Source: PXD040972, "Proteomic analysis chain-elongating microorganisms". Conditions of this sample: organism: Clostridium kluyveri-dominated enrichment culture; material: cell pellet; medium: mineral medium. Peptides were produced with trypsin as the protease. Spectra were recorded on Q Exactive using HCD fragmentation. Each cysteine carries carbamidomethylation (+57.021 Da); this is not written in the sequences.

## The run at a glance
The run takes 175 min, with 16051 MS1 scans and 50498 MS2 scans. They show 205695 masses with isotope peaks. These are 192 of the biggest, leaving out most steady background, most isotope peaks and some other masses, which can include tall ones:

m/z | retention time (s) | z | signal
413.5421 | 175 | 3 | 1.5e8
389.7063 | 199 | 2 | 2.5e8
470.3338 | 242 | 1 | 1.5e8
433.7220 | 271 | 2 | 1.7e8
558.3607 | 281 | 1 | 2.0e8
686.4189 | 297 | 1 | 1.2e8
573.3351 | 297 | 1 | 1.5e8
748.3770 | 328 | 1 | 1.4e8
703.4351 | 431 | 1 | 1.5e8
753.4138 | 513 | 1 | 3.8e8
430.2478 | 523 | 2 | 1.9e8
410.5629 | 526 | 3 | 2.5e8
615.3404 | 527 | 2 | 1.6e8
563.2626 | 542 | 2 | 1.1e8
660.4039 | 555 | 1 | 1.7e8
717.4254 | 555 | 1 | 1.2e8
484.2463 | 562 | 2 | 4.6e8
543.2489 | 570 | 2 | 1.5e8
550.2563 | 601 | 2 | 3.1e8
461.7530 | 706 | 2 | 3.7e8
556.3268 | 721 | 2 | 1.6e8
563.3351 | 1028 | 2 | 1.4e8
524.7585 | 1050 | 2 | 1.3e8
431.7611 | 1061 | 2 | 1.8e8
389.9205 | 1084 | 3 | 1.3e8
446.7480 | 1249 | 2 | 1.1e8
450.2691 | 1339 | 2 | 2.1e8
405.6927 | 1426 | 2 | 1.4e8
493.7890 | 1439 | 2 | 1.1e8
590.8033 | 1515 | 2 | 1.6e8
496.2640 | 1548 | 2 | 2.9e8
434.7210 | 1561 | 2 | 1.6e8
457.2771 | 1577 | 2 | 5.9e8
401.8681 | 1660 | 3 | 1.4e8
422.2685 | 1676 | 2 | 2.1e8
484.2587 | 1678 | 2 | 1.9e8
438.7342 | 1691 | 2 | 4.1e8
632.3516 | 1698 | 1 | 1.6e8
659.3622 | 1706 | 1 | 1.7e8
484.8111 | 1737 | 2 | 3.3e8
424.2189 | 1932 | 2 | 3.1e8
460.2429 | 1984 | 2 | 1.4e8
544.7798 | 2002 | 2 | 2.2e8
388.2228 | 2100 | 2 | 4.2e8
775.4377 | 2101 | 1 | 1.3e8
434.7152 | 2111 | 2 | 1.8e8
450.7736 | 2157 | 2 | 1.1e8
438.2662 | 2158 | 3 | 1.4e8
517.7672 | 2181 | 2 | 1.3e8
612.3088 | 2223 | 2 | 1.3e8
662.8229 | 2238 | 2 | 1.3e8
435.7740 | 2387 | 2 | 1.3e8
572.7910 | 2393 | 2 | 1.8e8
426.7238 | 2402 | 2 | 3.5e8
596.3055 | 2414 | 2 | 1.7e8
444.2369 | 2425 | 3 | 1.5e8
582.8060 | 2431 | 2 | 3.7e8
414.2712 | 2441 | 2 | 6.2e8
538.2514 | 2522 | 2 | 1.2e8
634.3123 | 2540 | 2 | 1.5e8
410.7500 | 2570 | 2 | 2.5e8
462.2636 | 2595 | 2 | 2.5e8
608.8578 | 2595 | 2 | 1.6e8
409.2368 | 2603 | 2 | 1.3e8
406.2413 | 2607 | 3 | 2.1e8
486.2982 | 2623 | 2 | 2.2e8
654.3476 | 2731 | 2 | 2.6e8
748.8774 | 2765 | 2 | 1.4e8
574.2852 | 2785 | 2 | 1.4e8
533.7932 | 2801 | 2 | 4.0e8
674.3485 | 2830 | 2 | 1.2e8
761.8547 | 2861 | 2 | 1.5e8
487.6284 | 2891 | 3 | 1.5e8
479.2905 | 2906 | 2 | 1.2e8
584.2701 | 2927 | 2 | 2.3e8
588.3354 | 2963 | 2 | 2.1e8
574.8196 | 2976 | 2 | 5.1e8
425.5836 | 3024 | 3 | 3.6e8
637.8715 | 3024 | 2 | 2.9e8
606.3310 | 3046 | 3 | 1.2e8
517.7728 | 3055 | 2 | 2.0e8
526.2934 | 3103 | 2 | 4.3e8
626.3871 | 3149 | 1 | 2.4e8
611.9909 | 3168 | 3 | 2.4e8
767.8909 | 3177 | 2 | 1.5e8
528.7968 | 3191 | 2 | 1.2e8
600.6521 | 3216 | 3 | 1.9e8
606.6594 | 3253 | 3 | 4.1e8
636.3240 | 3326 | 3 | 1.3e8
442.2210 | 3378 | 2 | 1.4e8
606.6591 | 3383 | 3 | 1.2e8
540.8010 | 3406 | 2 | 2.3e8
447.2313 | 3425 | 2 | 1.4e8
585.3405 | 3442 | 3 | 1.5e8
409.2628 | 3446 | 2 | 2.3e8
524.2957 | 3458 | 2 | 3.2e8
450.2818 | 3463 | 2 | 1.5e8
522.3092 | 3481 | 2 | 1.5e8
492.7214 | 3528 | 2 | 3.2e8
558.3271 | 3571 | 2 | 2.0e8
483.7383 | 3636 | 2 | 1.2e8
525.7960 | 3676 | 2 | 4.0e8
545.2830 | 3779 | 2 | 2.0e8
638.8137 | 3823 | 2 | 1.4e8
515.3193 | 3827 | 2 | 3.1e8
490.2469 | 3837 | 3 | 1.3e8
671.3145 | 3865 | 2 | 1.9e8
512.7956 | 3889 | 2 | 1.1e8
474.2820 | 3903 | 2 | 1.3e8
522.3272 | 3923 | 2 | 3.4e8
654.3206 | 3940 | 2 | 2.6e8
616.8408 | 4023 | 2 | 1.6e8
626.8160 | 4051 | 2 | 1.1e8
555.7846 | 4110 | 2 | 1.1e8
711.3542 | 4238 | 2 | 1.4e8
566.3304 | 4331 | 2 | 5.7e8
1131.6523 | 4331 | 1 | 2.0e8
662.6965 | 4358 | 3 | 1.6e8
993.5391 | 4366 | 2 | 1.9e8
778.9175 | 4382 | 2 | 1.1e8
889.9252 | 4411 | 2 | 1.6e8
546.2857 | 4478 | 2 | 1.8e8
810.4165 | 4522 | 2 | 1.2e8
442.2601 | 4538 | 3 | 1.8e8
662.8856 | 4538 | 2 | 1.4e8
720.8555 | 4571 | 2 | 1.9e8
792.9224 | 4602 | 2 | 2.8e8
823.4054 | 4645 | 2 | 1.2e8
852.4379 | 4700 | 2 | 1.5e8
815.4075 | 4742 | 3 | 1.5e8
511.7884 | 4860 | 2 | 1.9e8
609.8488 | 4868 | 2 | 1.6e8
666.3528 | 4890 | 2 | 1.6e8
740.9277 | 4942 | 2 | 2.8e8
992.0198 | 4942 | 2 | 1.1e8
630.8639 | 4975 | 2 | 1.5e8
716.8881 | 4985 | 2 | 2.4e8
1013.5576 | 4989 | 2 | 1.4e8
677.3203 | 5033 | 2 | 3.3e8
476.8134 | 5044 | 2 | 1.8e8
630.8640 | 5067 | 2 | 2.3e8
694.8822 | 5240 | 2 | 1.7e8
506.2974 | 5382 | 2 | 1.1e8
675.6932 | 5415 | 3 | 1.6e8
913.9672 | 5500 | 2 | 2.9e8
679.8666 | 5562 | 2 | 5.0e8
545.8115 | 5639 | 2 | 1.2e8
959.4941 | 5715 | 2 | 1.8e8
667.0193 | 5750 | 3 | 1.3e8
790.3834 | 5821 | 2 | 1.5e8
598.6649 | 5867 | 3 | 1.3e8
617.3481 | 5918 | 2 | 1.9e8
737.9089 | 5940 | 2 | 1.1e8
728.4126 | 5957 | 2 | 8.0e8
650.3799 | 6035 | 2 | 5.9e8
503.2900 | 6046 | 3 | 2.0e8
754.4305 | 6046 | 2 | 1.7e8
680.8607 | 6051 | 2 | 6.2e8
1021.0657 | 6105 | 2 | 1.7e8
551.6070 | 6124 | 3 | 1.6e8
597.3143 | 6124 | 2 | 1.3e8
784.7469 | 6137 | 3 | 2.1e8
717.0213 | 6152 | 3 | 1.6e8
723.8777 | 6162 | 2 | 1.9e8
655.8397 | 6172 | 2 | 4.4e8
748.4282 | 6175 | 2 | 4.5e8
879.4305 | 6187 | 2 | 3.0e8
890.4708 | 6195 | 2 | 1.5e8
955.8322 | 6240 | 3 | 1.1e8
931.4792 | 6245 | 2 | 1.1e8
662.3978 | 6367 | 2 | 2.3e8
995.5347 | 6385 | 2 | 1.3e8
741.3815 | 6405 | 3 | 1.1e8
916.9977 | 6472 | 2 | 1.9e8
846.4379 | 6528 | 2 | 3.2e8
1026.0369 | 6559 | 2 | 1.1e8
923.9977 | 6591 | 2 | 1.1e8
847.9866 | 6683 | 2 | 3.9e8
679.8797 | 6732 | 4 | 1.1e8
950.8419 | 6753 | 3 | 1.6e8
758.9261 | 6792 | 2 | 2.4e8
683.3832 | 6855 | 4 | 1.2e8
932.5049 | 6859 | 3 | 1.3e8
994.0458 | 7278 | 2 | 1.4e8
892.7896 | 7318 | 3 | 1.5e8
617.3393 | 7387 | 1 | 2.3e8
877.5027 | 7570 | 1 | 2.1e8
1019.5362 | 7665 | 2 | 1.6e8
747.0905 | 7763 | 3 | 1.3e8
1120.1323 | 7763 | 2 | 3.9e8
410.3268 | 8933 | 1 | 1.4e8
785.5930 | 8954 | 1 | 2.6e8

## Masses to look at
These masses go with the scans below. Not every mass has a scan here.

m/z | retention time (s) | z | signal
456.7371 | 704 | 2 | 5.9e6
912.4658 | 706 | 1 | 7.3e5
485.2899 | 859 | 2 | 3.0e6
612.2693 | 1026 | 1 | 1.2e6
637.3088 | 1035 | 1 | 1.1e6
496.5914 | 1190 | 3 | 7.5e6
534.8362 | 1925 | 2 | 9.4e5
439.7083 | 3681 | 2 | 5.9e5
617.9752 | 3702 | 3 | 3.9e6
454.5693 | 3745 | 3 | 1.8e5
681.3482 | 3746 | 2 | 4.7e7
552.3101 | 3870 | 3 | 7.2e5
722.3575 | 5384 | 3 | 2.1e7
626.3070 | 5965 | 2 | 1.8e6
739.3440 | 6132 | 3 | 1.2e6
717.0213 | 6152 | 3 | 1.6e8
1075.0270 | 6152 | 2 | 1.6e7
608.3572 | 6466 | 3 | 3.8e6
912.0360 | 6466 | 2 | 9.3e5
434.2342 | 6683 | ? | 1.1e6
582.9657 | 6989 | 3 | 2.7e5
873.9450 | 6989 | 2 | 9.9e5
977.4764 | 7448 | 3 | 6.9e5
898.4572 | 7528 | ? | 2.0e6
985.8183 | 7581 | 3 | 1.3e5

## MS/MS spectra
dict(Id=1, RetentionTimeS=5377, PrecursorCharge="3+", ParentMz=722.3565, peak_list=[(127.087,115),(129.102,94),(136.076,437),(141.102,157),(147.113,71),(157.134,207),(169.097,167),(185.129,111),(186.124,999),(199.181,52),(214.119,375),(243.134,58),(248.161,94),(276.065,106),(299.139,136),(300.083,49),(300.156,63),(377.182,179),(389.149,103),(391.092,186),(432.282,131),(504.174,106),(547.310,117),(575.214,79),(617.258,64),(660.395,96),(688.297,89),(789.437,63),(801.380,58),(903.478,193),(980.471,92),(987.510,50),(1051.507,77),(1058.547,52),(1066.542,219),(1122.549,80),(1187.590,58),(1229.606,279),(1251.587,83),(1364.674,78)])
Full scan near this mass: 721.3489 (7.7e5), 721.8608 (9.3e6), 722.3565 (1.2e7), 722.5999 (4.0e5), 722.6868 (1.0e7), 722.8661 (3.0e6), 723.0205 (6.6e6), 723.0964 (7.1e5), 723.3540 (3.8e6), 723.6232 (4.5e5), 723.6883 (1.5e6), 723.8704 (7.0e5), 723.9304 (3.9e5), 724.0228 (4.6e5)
Identified fragments: y1-H2O (129.10); y1 (147.11); a2 (157.13); b2 (185.13); b3 (300.16); b5 (575.21); b6 (688.30); b7 (801.38); y8 (980.47); y9-CH4SO (987.51); y9 (1051.51); y10-CH4SO (1058.55); y10 (1122.55); y11-CH4SO (1187.59); y11 (1251.59); y12 (1364.67)
Leading candidate: LADCDLIIEAASEDM[Oxidation]NIKK
Match probability: 0.99

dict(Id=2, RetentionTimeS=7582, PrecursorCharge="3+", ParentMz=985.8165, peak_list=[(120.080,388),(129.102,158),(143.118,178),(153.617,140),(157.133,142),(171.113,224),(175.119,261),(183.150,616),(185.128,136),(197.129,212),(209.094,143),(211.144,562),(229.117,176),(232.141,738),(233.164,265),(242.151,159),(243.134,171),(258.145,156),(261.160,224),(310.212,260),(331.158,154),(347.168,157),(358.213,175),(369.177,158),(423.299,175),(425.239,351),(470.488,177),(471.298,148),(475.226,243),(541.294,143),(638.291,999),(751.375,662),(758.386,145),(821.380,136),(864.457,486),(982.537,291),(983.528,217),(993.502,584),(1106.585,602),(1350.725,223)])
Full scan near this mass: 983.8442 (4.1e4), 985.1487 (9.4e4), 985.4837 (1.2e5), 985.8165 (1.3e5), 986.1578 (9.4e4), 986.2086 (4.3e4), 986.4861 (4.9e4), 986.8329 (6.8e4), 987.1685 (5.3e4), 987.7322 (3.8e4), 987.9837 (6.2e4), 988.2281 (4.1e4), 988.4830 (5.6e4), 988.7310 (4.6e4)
Identified fragments: Imm-F (120.08); internal-AL-CO (157.13); y1 (175.12); internal-PI-CO (183.15); internal-AL (185.13); internal-PI (211.14); internal-LD (229.12); y2 (232.14); a2 (233.16); internal-LE (243.13); b2 (261.16); internal-PIV (310.21); y3 (347.17); b3 (358.21); internal-PIVD (425.24); b4 (471.30); y4 (475.23); y5 (638.29); y6 (751.38); y7 (864.46); y8 (993.50); y9 (1106.59)
Leading candidate: LFPIVDSQSSDSASLDNALELLYQDGR at M+2
Match probability: 0.50
Runners-up: LFPIVDSQSSDSASLDN[Deamidated]ALELLYQDGR at M+1 0.25; LFPIVDSQ[Deamidated]SSDSASLDNALELLYQDGR at M+1 0.15
Deamidation and a 13C precursor both add about 1 Da.

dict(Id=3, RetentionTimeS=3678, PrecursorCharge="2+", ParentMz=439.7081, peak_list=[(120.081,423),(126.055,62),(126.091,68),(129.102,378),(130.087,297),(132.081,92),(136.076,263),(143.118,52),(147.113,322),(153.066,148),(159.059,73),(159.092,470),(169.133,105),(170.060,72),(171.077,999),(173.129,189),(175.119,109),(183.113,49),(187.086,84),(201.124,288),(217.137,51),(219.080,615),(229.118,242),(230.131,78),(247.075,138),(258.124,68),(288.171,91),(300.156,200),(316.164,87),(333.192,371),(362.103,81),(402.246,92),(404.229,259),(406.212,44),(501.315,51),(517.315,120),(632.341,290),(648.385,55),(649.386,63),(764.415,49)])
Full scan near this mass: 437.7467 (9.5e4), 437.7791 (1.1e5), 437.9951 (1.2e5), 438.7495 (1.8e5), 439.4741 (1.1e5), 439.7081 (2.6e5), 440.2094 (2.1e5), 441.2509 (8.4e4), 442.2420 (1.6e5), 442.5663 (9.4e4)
Identified fragments: y1-H2O (129.10); y1-NH3 (130.09); y1 (147.11); Imm-W (159.09); internal-DI-CO (201.12); a2 (219.08); internal-DI (229.12); internal-AW-CO (230.13); b2 (247.08); internal-AW (258.12); internal-DIA (300.16); y2-NH3 (316.16); y2 (333.19); b3 (362.10); y3 (404.23); y4 (517.32); y5 (632.34)
Leading candidate: DMDIAWK
Match probability: 0.98

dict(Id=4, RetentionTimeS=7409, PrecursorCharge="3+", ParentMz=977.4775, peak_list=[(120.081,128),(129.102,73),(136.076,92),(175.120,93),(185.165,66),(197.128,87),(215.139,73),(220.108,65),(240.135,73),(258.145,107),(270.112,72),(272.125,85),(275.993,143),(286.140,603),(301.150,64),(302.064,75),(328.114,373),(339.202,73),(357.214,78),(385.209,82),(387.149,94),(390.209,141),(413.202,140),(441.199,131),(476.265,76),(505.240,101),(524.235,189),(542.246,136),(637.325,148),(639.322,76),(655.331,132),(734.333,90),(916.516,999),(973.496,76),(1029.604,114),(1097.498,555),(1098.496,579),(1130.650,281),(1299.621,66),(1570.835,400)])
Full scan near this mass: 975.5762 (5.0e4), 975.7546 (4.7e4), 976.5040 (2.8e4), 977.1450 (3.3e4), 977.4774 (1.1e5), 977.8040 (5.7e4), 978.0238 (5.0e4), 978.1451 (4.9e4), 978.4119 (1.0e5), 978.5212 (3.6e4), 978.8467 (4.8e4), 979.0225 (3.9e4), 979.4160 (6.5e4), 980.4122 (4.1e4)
Identified fragments: Imm-F (120.08); Imm-Y (136.08); y1 (175.12); b4 (387.15); y3 (390.21); y4 (505.24); b7 (734.33); y9 (1097.50); y9+i (1098.50)
Leading candidate: ADAEAYLGETVTQAVITVPAYFNDSQR at M+1
Match probability: 0.55
Runners-up: other 0.45

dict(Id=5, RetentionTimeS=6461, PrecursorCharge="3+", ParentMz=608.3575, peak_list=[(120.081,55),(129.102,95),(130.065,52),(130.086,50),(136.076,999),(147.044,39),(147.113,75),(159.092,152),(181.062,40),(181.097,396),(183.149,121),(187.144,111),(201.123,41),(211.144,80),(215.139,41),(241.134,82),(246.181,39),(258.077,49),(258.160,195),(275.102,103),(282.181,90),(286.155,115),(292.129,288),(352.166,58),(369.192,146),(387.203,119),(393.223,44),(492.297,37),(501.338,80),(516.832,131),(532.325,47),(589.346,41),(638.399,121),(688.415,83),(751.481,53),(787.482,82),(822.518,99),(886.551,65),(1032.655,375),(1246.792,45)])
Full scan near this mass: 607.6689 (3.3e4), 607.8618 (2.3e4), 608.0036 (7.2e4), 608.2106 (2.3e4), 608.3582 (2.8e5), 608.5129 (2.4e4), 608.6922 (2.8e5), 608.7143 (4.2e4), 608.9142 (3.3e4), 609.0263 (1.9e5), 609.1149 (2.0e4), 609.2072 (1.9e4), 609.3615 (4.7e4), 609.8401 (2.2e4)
Identified fragments: y1-H2O (129.10); y1-NH3 (130.09); Imm-Y (136.08); y1 (147.11); Imm-W (159.09); internal-IP-CO (183.15); internal-TI-CO (187.14); internal-VT (201.12); internal-IP (211.14); internal-TI (215.14); y2 (246.18); internal-WV-CO (258.16); b2-NH3 (275.10); internal-PLA (282.18); internal-WV (286.16); b2 (292.13); internal-WVT-H2O (369.19); internal-WVT (387.20); internal-HGVV (393.22); y5 (501.34); y10^2 (516.83); internal-PLAIH (532.33); internal-PLAIHG (589.35); y6 (638.40); y7 (751.48); y8 (822.52); y10 (1032.66); y12 (1246.79)
Leading candidate: YQWVTIPLAIHGVVVK
Match probability: 0.99

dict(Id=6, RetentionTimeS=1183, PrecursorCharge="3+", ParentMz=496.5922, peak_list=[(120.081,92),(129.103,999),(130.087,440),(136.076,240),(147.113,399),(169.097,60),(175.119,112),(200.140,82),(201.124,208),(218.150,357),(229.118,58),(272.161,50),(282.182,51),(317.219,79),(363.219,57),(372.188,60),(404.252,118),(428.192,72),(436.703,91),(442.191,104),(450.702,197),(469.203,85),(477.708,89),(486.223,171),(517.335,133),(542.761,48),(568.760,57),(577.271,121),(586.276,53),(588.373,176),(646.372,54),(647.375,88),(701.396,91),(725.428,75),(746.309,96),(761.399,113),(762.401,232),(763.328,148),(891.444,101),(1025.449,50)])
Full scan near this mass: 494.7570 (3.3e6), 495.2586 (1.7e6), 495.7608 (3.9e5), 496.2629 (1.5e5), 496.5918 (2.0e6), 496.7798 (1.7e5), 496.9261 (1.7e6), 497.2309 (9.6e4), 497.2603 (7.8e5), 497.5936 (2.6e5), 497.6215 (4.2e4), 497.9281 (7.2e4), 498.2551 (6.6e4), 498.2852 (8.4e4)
Identified fragments: y1-H2O (129.10); y1-NH3 (130.09); Imm-Y (136.08); y1 (147.11); b2-NH3 (169.10); y2-H2O (200.14); y2-NH3 (201.12); y2 (218.15); internal-ALS (272.16); y3 (317.22); y7^2 (363.22); b4 (372.19); y4 (404.25); b8-NH3^2 (442.19); b8^2 (450.70); b5-NH3 (469.20); b9-NH3^2 (477.71); y5 (517.34); b10^2 (542.76); b11-H2O^2 (577.27); b11^2 (586.28); y6 (588.37); y7 (725.43); b7-NH3 (746.31)
Leading candidate: KGADNYNHALSVAK
Match probability: 0.75
Runners-up: other 0.25

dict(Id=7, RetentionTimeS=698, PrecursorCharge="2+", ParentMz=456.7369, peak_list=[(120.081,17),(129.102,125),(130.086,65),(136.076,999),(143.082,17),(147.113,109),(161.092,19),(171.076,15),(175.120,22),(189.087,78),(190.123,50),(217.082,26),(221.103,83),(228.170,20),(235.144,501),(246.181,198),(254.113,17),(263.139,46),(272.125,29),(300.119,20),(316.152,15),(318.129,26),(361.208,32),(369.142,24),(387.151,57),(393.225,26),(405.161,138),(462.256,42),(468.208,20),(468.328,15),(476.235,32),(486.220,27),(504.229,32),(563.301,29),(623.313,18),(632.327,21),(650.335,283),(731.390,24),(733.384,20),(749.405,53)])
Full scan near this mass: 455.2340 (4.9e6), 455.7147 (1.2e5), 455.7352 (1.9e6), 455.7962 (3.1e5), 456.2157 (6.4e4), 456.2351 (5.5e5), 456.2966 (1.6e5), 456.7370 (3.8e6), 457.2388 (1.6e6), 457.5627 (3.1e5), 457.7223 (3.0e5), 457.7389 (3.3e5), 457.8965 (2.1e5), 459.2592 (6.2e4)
Identified fragments: y1-H2O (129.10); y1-NH3 (130.09); Imm-Y (136.08); y1 (147.11); internal-ST-CO (161.09); internal-ST-H2O (171.08); internal-ST (189.09); internal-TD (217.08); y2-H2O (228.17); a2 (235.14); y2 (246.18); b2 (263.14); internal-TTD-H2O (300.12); internal-TDV (316.15); internal-TTD (318.13); y3 (361.21); internal-STTD (405.16); y4 (462.26); y5 (563.30); y6-H2O (632.33); y6 (650.34); y7-H2O (731.39); y7 (749.41)
Leading candidate: YVSTTDVK
Match probability: 0.99

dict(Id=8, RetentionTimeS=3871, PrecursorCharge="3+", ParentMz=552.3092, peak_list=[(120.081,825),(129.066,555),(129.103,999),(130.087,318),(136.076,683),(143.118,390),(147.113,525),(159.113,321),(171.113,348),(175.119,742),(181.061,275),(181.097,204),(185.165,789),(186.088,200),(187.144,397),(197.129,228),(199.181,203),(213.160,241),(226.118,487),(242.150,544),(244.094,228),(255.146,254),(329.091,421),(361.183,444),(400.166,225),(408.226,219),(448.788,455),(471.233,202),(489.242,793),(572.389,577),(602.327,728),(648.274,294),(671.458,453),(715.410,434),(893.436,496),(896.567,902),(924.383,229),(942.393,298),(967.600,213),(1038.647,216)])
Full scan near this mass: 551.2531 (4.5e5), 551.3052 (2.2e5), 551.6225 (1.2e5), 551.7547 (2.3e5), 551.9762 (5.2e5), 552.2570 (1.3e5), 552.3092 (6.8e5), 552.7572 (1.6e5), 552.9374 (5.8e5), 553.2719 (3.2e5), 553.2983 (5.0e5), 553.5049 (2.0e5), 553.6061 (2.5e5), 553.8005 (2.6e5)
Identified fragments: y1 (175.12); internal-GLA (242.15); b3-H2O (329.09); y8^2 (448.79); y5 (572.39); y6 (671.46); y8 (896.57); y9 (967.60); y10 (1038.65)
Leading candidate: ECGVGLAAPQVGVLKR at M+1
Match probability: 0.90

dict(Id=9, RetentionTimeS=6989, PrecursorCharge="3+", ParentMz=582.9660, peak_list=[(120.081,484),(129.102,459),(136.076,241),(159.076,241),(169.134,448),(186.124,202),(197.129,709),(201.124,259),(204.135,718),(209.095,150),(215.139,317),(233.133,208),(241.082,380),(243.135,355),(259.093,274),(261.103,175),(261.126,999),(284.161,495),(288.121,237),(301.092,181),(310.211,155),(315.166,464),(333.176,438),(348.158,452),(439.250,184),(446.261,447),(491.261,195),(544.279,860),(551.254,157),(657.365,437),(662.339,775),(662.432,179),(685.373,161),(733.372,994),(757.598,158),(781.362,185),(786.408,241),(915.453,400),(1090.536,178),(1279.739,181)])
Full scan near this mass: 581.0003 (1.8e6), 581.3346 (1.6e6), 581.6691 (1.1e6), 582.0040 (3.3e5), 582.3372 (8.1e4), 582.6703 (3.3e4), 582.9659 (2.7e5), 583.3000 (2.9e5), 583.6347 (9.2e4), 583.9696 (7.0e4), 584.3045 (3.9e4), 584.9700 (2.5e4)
Identified fragments: y1-H2O (129.10); internal-AS (159.08); y2-H2O (186.12); b2-CH4SO (197.13); internal-LS (201.12); y2 (204.14); internal-IE-CO (215.14); a2 (233.13); internal-EE-H2O (241.08); internal-IE (243.14); internal-EE (259.09); b2 (261.13); b3-CH4SO (284.16); internal-ASE (288.12); internal-PVI (310.21); y3-H2O (315.17); y3 (333.18); b3 (348.16); y4 (446.26); b5 (544.28); b6 (657.37); y6 (662.34); y7 (733.37); b7 (786.41); b8 (915.45); y10 (1090.54)
Leading candidate: M[Oxidation]LSPVIEEVASELEGK
Match probability: 0.99

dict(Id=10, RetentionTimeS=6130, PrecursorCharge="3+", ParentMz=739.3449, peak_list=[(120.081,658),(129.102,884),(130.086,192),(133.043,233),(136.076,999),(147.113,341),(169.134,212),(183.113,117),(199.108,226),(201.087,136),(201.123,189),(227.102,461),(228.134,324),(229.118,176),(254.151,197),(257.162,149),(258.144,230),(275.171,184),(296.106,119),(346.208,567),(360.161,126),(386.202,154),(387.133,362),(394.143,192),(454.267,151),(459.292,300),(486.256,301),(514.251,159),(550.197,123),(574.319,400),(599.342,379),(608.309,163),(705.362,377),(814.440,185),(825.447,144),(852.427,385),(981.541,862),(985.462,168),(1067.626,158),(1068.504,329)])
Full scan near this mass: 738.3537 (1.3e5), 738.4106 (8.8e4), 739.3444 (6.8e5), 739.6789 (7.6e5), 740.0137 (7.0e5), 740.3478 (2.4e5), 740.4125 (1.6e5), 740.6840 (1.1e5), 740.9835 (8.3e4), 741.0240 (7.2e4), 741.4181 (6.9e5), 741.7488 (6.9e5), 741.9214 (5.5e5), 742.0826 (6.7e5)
Identified fragments: Imm-F (120.08); y1-H2O (129.10); y1-NH3 (130.09); Imm-C(cam) (133.04); Imm-Y (136.08); y1 (147.11); internal-PE-CO (199.11); internal-DL-CO (201.12); internal-PE (227.10); internal-DL (229.12); y2-H2O (257.16); y2-NH3 (258.14); y2 (275.17); y3 (346.21); internal-MDI (360.16); internal-PEC (387.13); internal-FMD (394.14); y4 (459.29); b4 (486.26); internal-PECY (550.20); y5 (574.32); b5 (599.34); y6 (705.36); y7 (852.43); b8 (985.46); y9 (1068.50)
Leading candidate: LKEDLPECYSEFMDIAQK
Match probability: 0.99

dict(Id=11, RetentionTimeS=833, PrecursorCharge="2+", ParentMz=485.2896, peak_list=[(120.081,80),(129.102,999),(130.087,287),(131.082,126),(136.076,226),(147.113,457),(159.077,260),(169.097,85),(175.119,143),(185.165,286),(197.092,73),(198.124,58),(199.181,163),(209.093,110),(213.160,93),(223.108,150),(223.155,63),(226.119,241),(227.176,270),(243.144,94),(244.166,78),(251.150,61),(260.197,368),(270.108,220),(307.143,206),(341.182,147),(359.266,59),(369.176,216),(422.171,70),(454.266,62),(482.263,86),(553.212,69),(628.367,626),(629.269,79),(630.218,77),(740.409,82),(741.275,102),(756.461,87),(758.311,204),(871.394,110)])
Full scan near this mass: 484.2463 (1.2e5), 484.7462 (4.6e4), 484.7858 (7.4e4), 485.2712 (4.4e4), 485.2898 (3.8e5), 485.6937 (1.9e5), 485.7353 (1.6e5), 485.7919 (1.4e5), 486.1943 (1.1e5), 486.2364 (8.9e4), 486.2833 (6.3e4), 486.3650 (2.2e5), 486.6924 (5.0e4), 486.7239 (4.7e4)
Identified fragments: y1-H2O (129.10); y1-NH3 (130.09); y1 (147.11); b2-NH3 (197.09); y2 (260.20); internal-PGD (270.11); y3 (359.27); internal-PGDV (369.18); internal-PGDVL (482.26); y6 (628.37); y7 (756.46)
Leading candidate: VNKPGDVLK
Match probability: 0.90

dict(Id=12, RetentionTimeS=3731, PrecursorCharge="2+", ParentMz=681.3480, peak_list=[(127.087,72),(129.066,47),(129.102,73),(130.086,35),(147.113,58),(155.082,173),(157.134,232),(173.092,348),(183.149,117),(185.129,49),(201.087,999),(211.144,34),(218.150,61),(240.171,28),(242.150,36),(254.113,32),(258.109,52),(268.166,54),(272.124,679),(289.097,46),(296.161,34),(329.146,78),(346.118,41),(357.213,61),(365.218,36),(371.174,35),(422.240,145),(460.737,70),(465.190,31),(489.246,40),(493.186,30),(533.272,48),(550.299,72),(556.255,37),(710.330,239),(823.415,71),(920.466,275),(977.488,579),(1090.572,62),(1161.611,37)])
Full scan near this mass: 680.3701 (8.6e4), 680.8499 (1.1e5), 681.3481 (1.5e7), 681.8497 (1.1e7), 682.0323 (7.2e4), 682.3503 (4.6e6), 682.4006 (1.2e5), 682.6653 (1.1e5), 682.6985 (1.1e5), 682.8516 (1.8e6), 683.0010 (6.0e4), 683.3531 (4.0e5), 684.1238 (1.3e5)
Identified fragments: internal-GP-CO (127.09); y1-H2O (129.10); y1-NH3 (130.09); y1 (147.11); internal-GP (155.08); internal-AI-CO (157.13); a2 (173.09); internal-PI-CO (183.15); internal-AI (185.13); b2 (201.09); internal-PI (211.14); y2 (218.15); internal-AIG (242.15); b3-H2O (254.11); internal-IGP (268.17); b3 (272.12); internal-CQ (289.10); internal-CQG (346.12); y3 (365.22); internal-PIC (371.17); y4 (422.24); y8^2 (460.74); y9^2 (489.25); internal-CQGF (493.19); y5-NH3 (533.27); y5 (550.30); internal-PICQG (556.26); y6 (710.33); y7 (823.42); y8 (920.47); y9 (977.49); y10 (1090.57); y11 (1161.61)
Leading candidate: AEAIGPICQGFAK
Match probability: 0.99

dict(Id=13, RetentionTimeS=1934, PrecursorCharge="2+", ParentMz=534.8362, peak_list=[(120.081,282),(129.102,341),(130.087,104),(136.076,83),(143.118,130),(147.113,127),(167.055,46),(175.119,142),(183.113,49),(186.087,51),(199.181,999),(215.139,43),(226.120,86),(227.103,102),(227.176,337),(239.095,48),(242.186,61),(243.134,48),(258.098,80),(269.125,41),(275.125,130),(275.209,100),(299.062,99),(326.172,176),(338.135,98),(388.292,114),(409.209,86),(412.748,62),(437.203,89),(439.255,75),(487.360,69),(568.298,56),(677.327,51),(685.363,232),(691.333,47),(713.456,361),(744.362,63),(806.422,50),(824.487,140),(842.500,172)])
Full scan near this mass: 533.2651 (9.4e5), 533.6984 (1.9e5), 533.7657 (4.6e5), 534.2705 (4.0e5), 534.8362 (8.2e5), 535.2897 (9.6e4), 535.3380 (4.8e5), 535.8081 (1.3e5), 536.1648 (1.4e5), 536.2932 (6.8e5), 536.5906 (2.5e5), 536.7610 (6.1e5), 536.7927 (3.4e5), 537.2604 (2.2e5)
Identified fragments: y1-H2O (129.10); y1-NH3 (130.09); y1 (147.11); a2 (199.18); internal-IE-CO (215.14); internal-EP (227.10); b2 (227.18); internal-IK (242.19); internal-IE (243.13); y2 (275.21); internal-PEV (326.17); y3 (388.29); y7-H2O^2 (412.75); internal-PEVI (439.26); y4 (487.36); y6 (713.46); y7-H2O (824.49); y7 (842.50)
Leading candidate: LIEPEVIKK
Match probability: 0.99

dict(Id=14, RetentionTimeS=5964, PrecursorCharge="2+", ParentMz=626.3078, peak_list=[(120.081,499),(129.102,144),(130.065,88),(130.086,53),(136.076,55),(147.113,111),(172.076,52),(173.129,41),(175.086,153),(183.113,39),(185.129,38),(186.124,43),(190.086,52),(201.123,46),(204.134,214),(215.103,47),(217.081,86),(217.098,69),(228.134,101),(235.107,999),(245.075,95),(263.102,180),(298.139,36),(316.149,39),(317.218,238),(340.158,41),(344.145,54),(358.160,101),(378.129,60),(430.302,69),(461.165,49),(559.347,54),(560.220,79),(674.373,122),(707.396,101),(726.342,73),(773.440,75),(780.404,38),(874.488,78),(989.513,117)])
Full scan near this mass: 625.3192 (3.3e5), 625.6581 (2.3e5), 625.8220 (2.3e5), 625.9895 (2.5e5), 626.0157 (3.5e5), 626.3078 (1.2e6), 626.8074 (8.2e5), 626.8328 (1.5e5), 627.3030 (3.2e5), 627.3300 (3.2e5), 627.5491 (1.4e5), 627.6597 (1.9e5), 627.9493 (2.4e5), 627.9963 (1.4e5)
Identified fragments: Imm-F (120.08); y1-H2O (129.10); y1-NH3 (130.09); y1 (147.11); internal-TV-CO (173.13); internal-TV-H2O (183.11); y2-H2O (186.12); internal-TV (201.12); y2 (204.13); internal-VD (215.10); internal-DT (217.08); a2 (235.11); internal-DE (245.08); b2 (263.10); internal-DTV-H2O (298.14); internal-DTV (316.15); y3 (317.22); internal-VDE (344.15); internal-DEI (358.16); b3 (378.13); y4 (430.30); b4-H2O (461.17); y5 (559.35); y6 (674.37); y7 (773.44); y8 (874.49); y9 (989.51)
Leading candidate: DFDTVDEILGK
Match probability: 0.99

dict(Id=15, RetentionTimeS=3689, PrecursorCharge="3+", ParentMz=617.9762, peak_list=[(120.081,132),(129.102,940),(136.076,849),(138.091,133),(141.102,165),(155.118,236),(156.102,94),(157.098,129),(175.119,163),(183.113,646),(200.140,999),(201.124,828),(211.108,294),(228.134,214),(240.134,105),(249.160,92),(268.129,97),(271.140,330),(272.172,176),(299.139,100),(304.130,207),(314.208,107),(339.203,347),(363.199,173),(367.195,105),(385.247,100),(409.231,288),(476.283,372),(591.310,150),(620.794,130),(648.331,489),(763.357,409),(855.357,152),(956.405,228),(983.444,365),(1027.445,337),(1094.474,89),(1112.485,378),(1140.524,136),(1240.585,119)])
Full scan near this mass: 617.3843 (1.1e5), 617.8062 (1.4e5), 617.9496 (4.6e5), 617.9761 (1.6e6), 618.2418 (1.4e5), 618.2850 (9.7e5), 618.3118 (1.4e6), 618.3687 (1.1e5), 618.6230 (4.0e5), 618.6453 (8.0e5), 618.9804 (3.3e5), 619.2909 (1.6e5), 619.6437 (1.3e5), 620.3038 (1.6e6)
Identified fragments: internal-VG-CO (129.10); Imm-Y (136.08); internal-VG (157.10); y1 (175.12); internal-NL-CO (200.14); a2 (201.12); b2-H2O (211.11); internal-NL (228.13); b3-H2O (268.13); internal-GVN (271.14); y3 (363.20); b4-H2O (367.20); y4 (476.28); y5 (591.31); y11^2 (620.79); y6 (648.33); y7 (763.36); y9 (983.44); y10-H2O (1094.47); y10 (1112.49); y11 (1240.59)
Leading candidate: EVGVNLKEGYN[Deamidated]GDLTSR
Match probability: 0.65
Runners-up: EVGVNLKEGYN[Deamidated]GDITSR 0.35
The I/L forms fit the peaks equally well.

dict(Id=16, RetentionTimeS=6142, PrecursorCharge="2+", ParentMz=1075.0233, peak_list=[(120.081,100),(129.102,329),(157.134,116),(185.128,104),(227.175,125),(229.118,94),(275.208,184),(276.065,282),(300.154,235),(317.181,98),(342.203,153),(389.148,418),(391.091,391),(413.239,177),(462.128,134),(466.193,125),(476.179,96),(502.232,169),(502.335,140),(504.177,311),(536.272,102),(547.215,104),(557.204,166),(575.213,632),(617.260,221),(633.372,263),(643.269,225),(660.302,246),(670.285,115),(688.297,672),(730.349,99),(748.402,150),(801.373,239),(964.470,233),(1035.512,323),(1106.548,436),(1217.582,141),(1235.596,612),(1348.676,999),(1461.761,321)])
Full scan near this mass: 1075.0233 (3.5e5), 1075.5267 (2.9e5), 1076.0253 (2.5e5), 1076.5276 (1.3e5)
Relative to scan 1, this peptide measures about 16.02 Da lighter. Recurring here: scan 1's b2, b3, b5, b6 and b7. Moved by the same mass: scan 1's y8 to 964.47, y9 to 1035.51, y10 to 1106.55, y11 to 1235.60, y12 to 1348.68.
Identified fragments: y1-H2O (129.10); a2 (157.13); b2 (185.13); internal-LI (227.18); internal-DL (229.12); y2 (275.21); internal-DC (276.07); b3 (300.15); internal-DLI (342.20); internal-CDL (389.15); internal-DCD (391.09); internal-ADCD (462.13); internal-CDLI (502.23); y4 (502.34); internal-DCDL (504.18); a5 (547.22); b5-H2O (557.20); b5 (575.21); y5 (633.37); a6 (660.30); b6-H2O (670.29); b6 (688.30); y6 (748.40); b7 (801.37); y8 (964.47); y9 (1035.51); y10 (1106.55); y11-H2O (1217.58); y11 (1235.60); y12 (1348.68); y13 (1461.76)
Leading candidate: LADCDLIIEAASEDMNIKK
Match probability: 0.90

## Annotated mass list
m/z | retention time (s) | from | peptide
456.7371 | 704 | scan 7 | YVSTTDVK
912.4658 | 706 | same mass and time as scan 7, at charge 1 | YVSTTDVK
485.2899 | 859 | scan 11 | VNKPGDVLK
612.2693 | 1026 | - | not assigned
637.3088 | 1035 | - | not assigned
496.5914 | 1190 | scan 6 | KGADNYNHALSVAK (uncertain)
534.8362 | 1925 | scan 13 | LIEPEVIKK
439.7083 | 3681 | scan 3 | DMDIAWK
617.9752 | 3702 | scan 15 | EVGVNLKEGYN[Deamidated]GDLTSR (I or L uncertain)
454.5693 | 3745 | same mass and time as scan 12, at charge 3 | AEAIGPICQGFAK
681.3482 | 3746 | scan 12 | AEAIGPICQGFAK
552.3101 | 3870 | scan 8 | ECGVGLAAPQVGVLKR at M+1
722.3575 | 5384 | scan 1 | LADCDLIIEAASEDM[Oxidation]NIKK
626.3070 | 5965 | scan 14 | DFDTVDEILGK
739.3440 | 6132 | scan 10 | LKEDLPECYSEFMDIAQK
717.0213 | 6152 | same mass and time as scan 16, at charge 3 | LADCDLIIEAASEDMNIKK
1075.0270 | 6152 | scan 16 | LADCDLIIEAASEDMNIKK
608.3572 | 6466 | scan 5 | YQWVTIPLAIHGVVVK
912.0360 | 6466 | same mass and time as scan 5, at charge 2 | YQWVTIPLAIHGVVVK
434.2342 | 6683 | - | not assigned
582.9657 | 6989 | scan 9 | M[Oxidation]LSPVIEEVASELEGK
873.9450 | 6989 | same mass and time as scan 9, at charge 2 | M[Oxidation]LSPVIEEVASELEGK
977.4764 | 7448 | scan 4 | ADAEAYLGETVTQAVITVPAYFNDSQR at M+1 (uncertain)
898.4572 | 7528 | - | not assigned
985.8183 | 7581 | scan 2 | LFPIVDSQSSDSASLDNALELLYQDGR at M+2 (uncertain)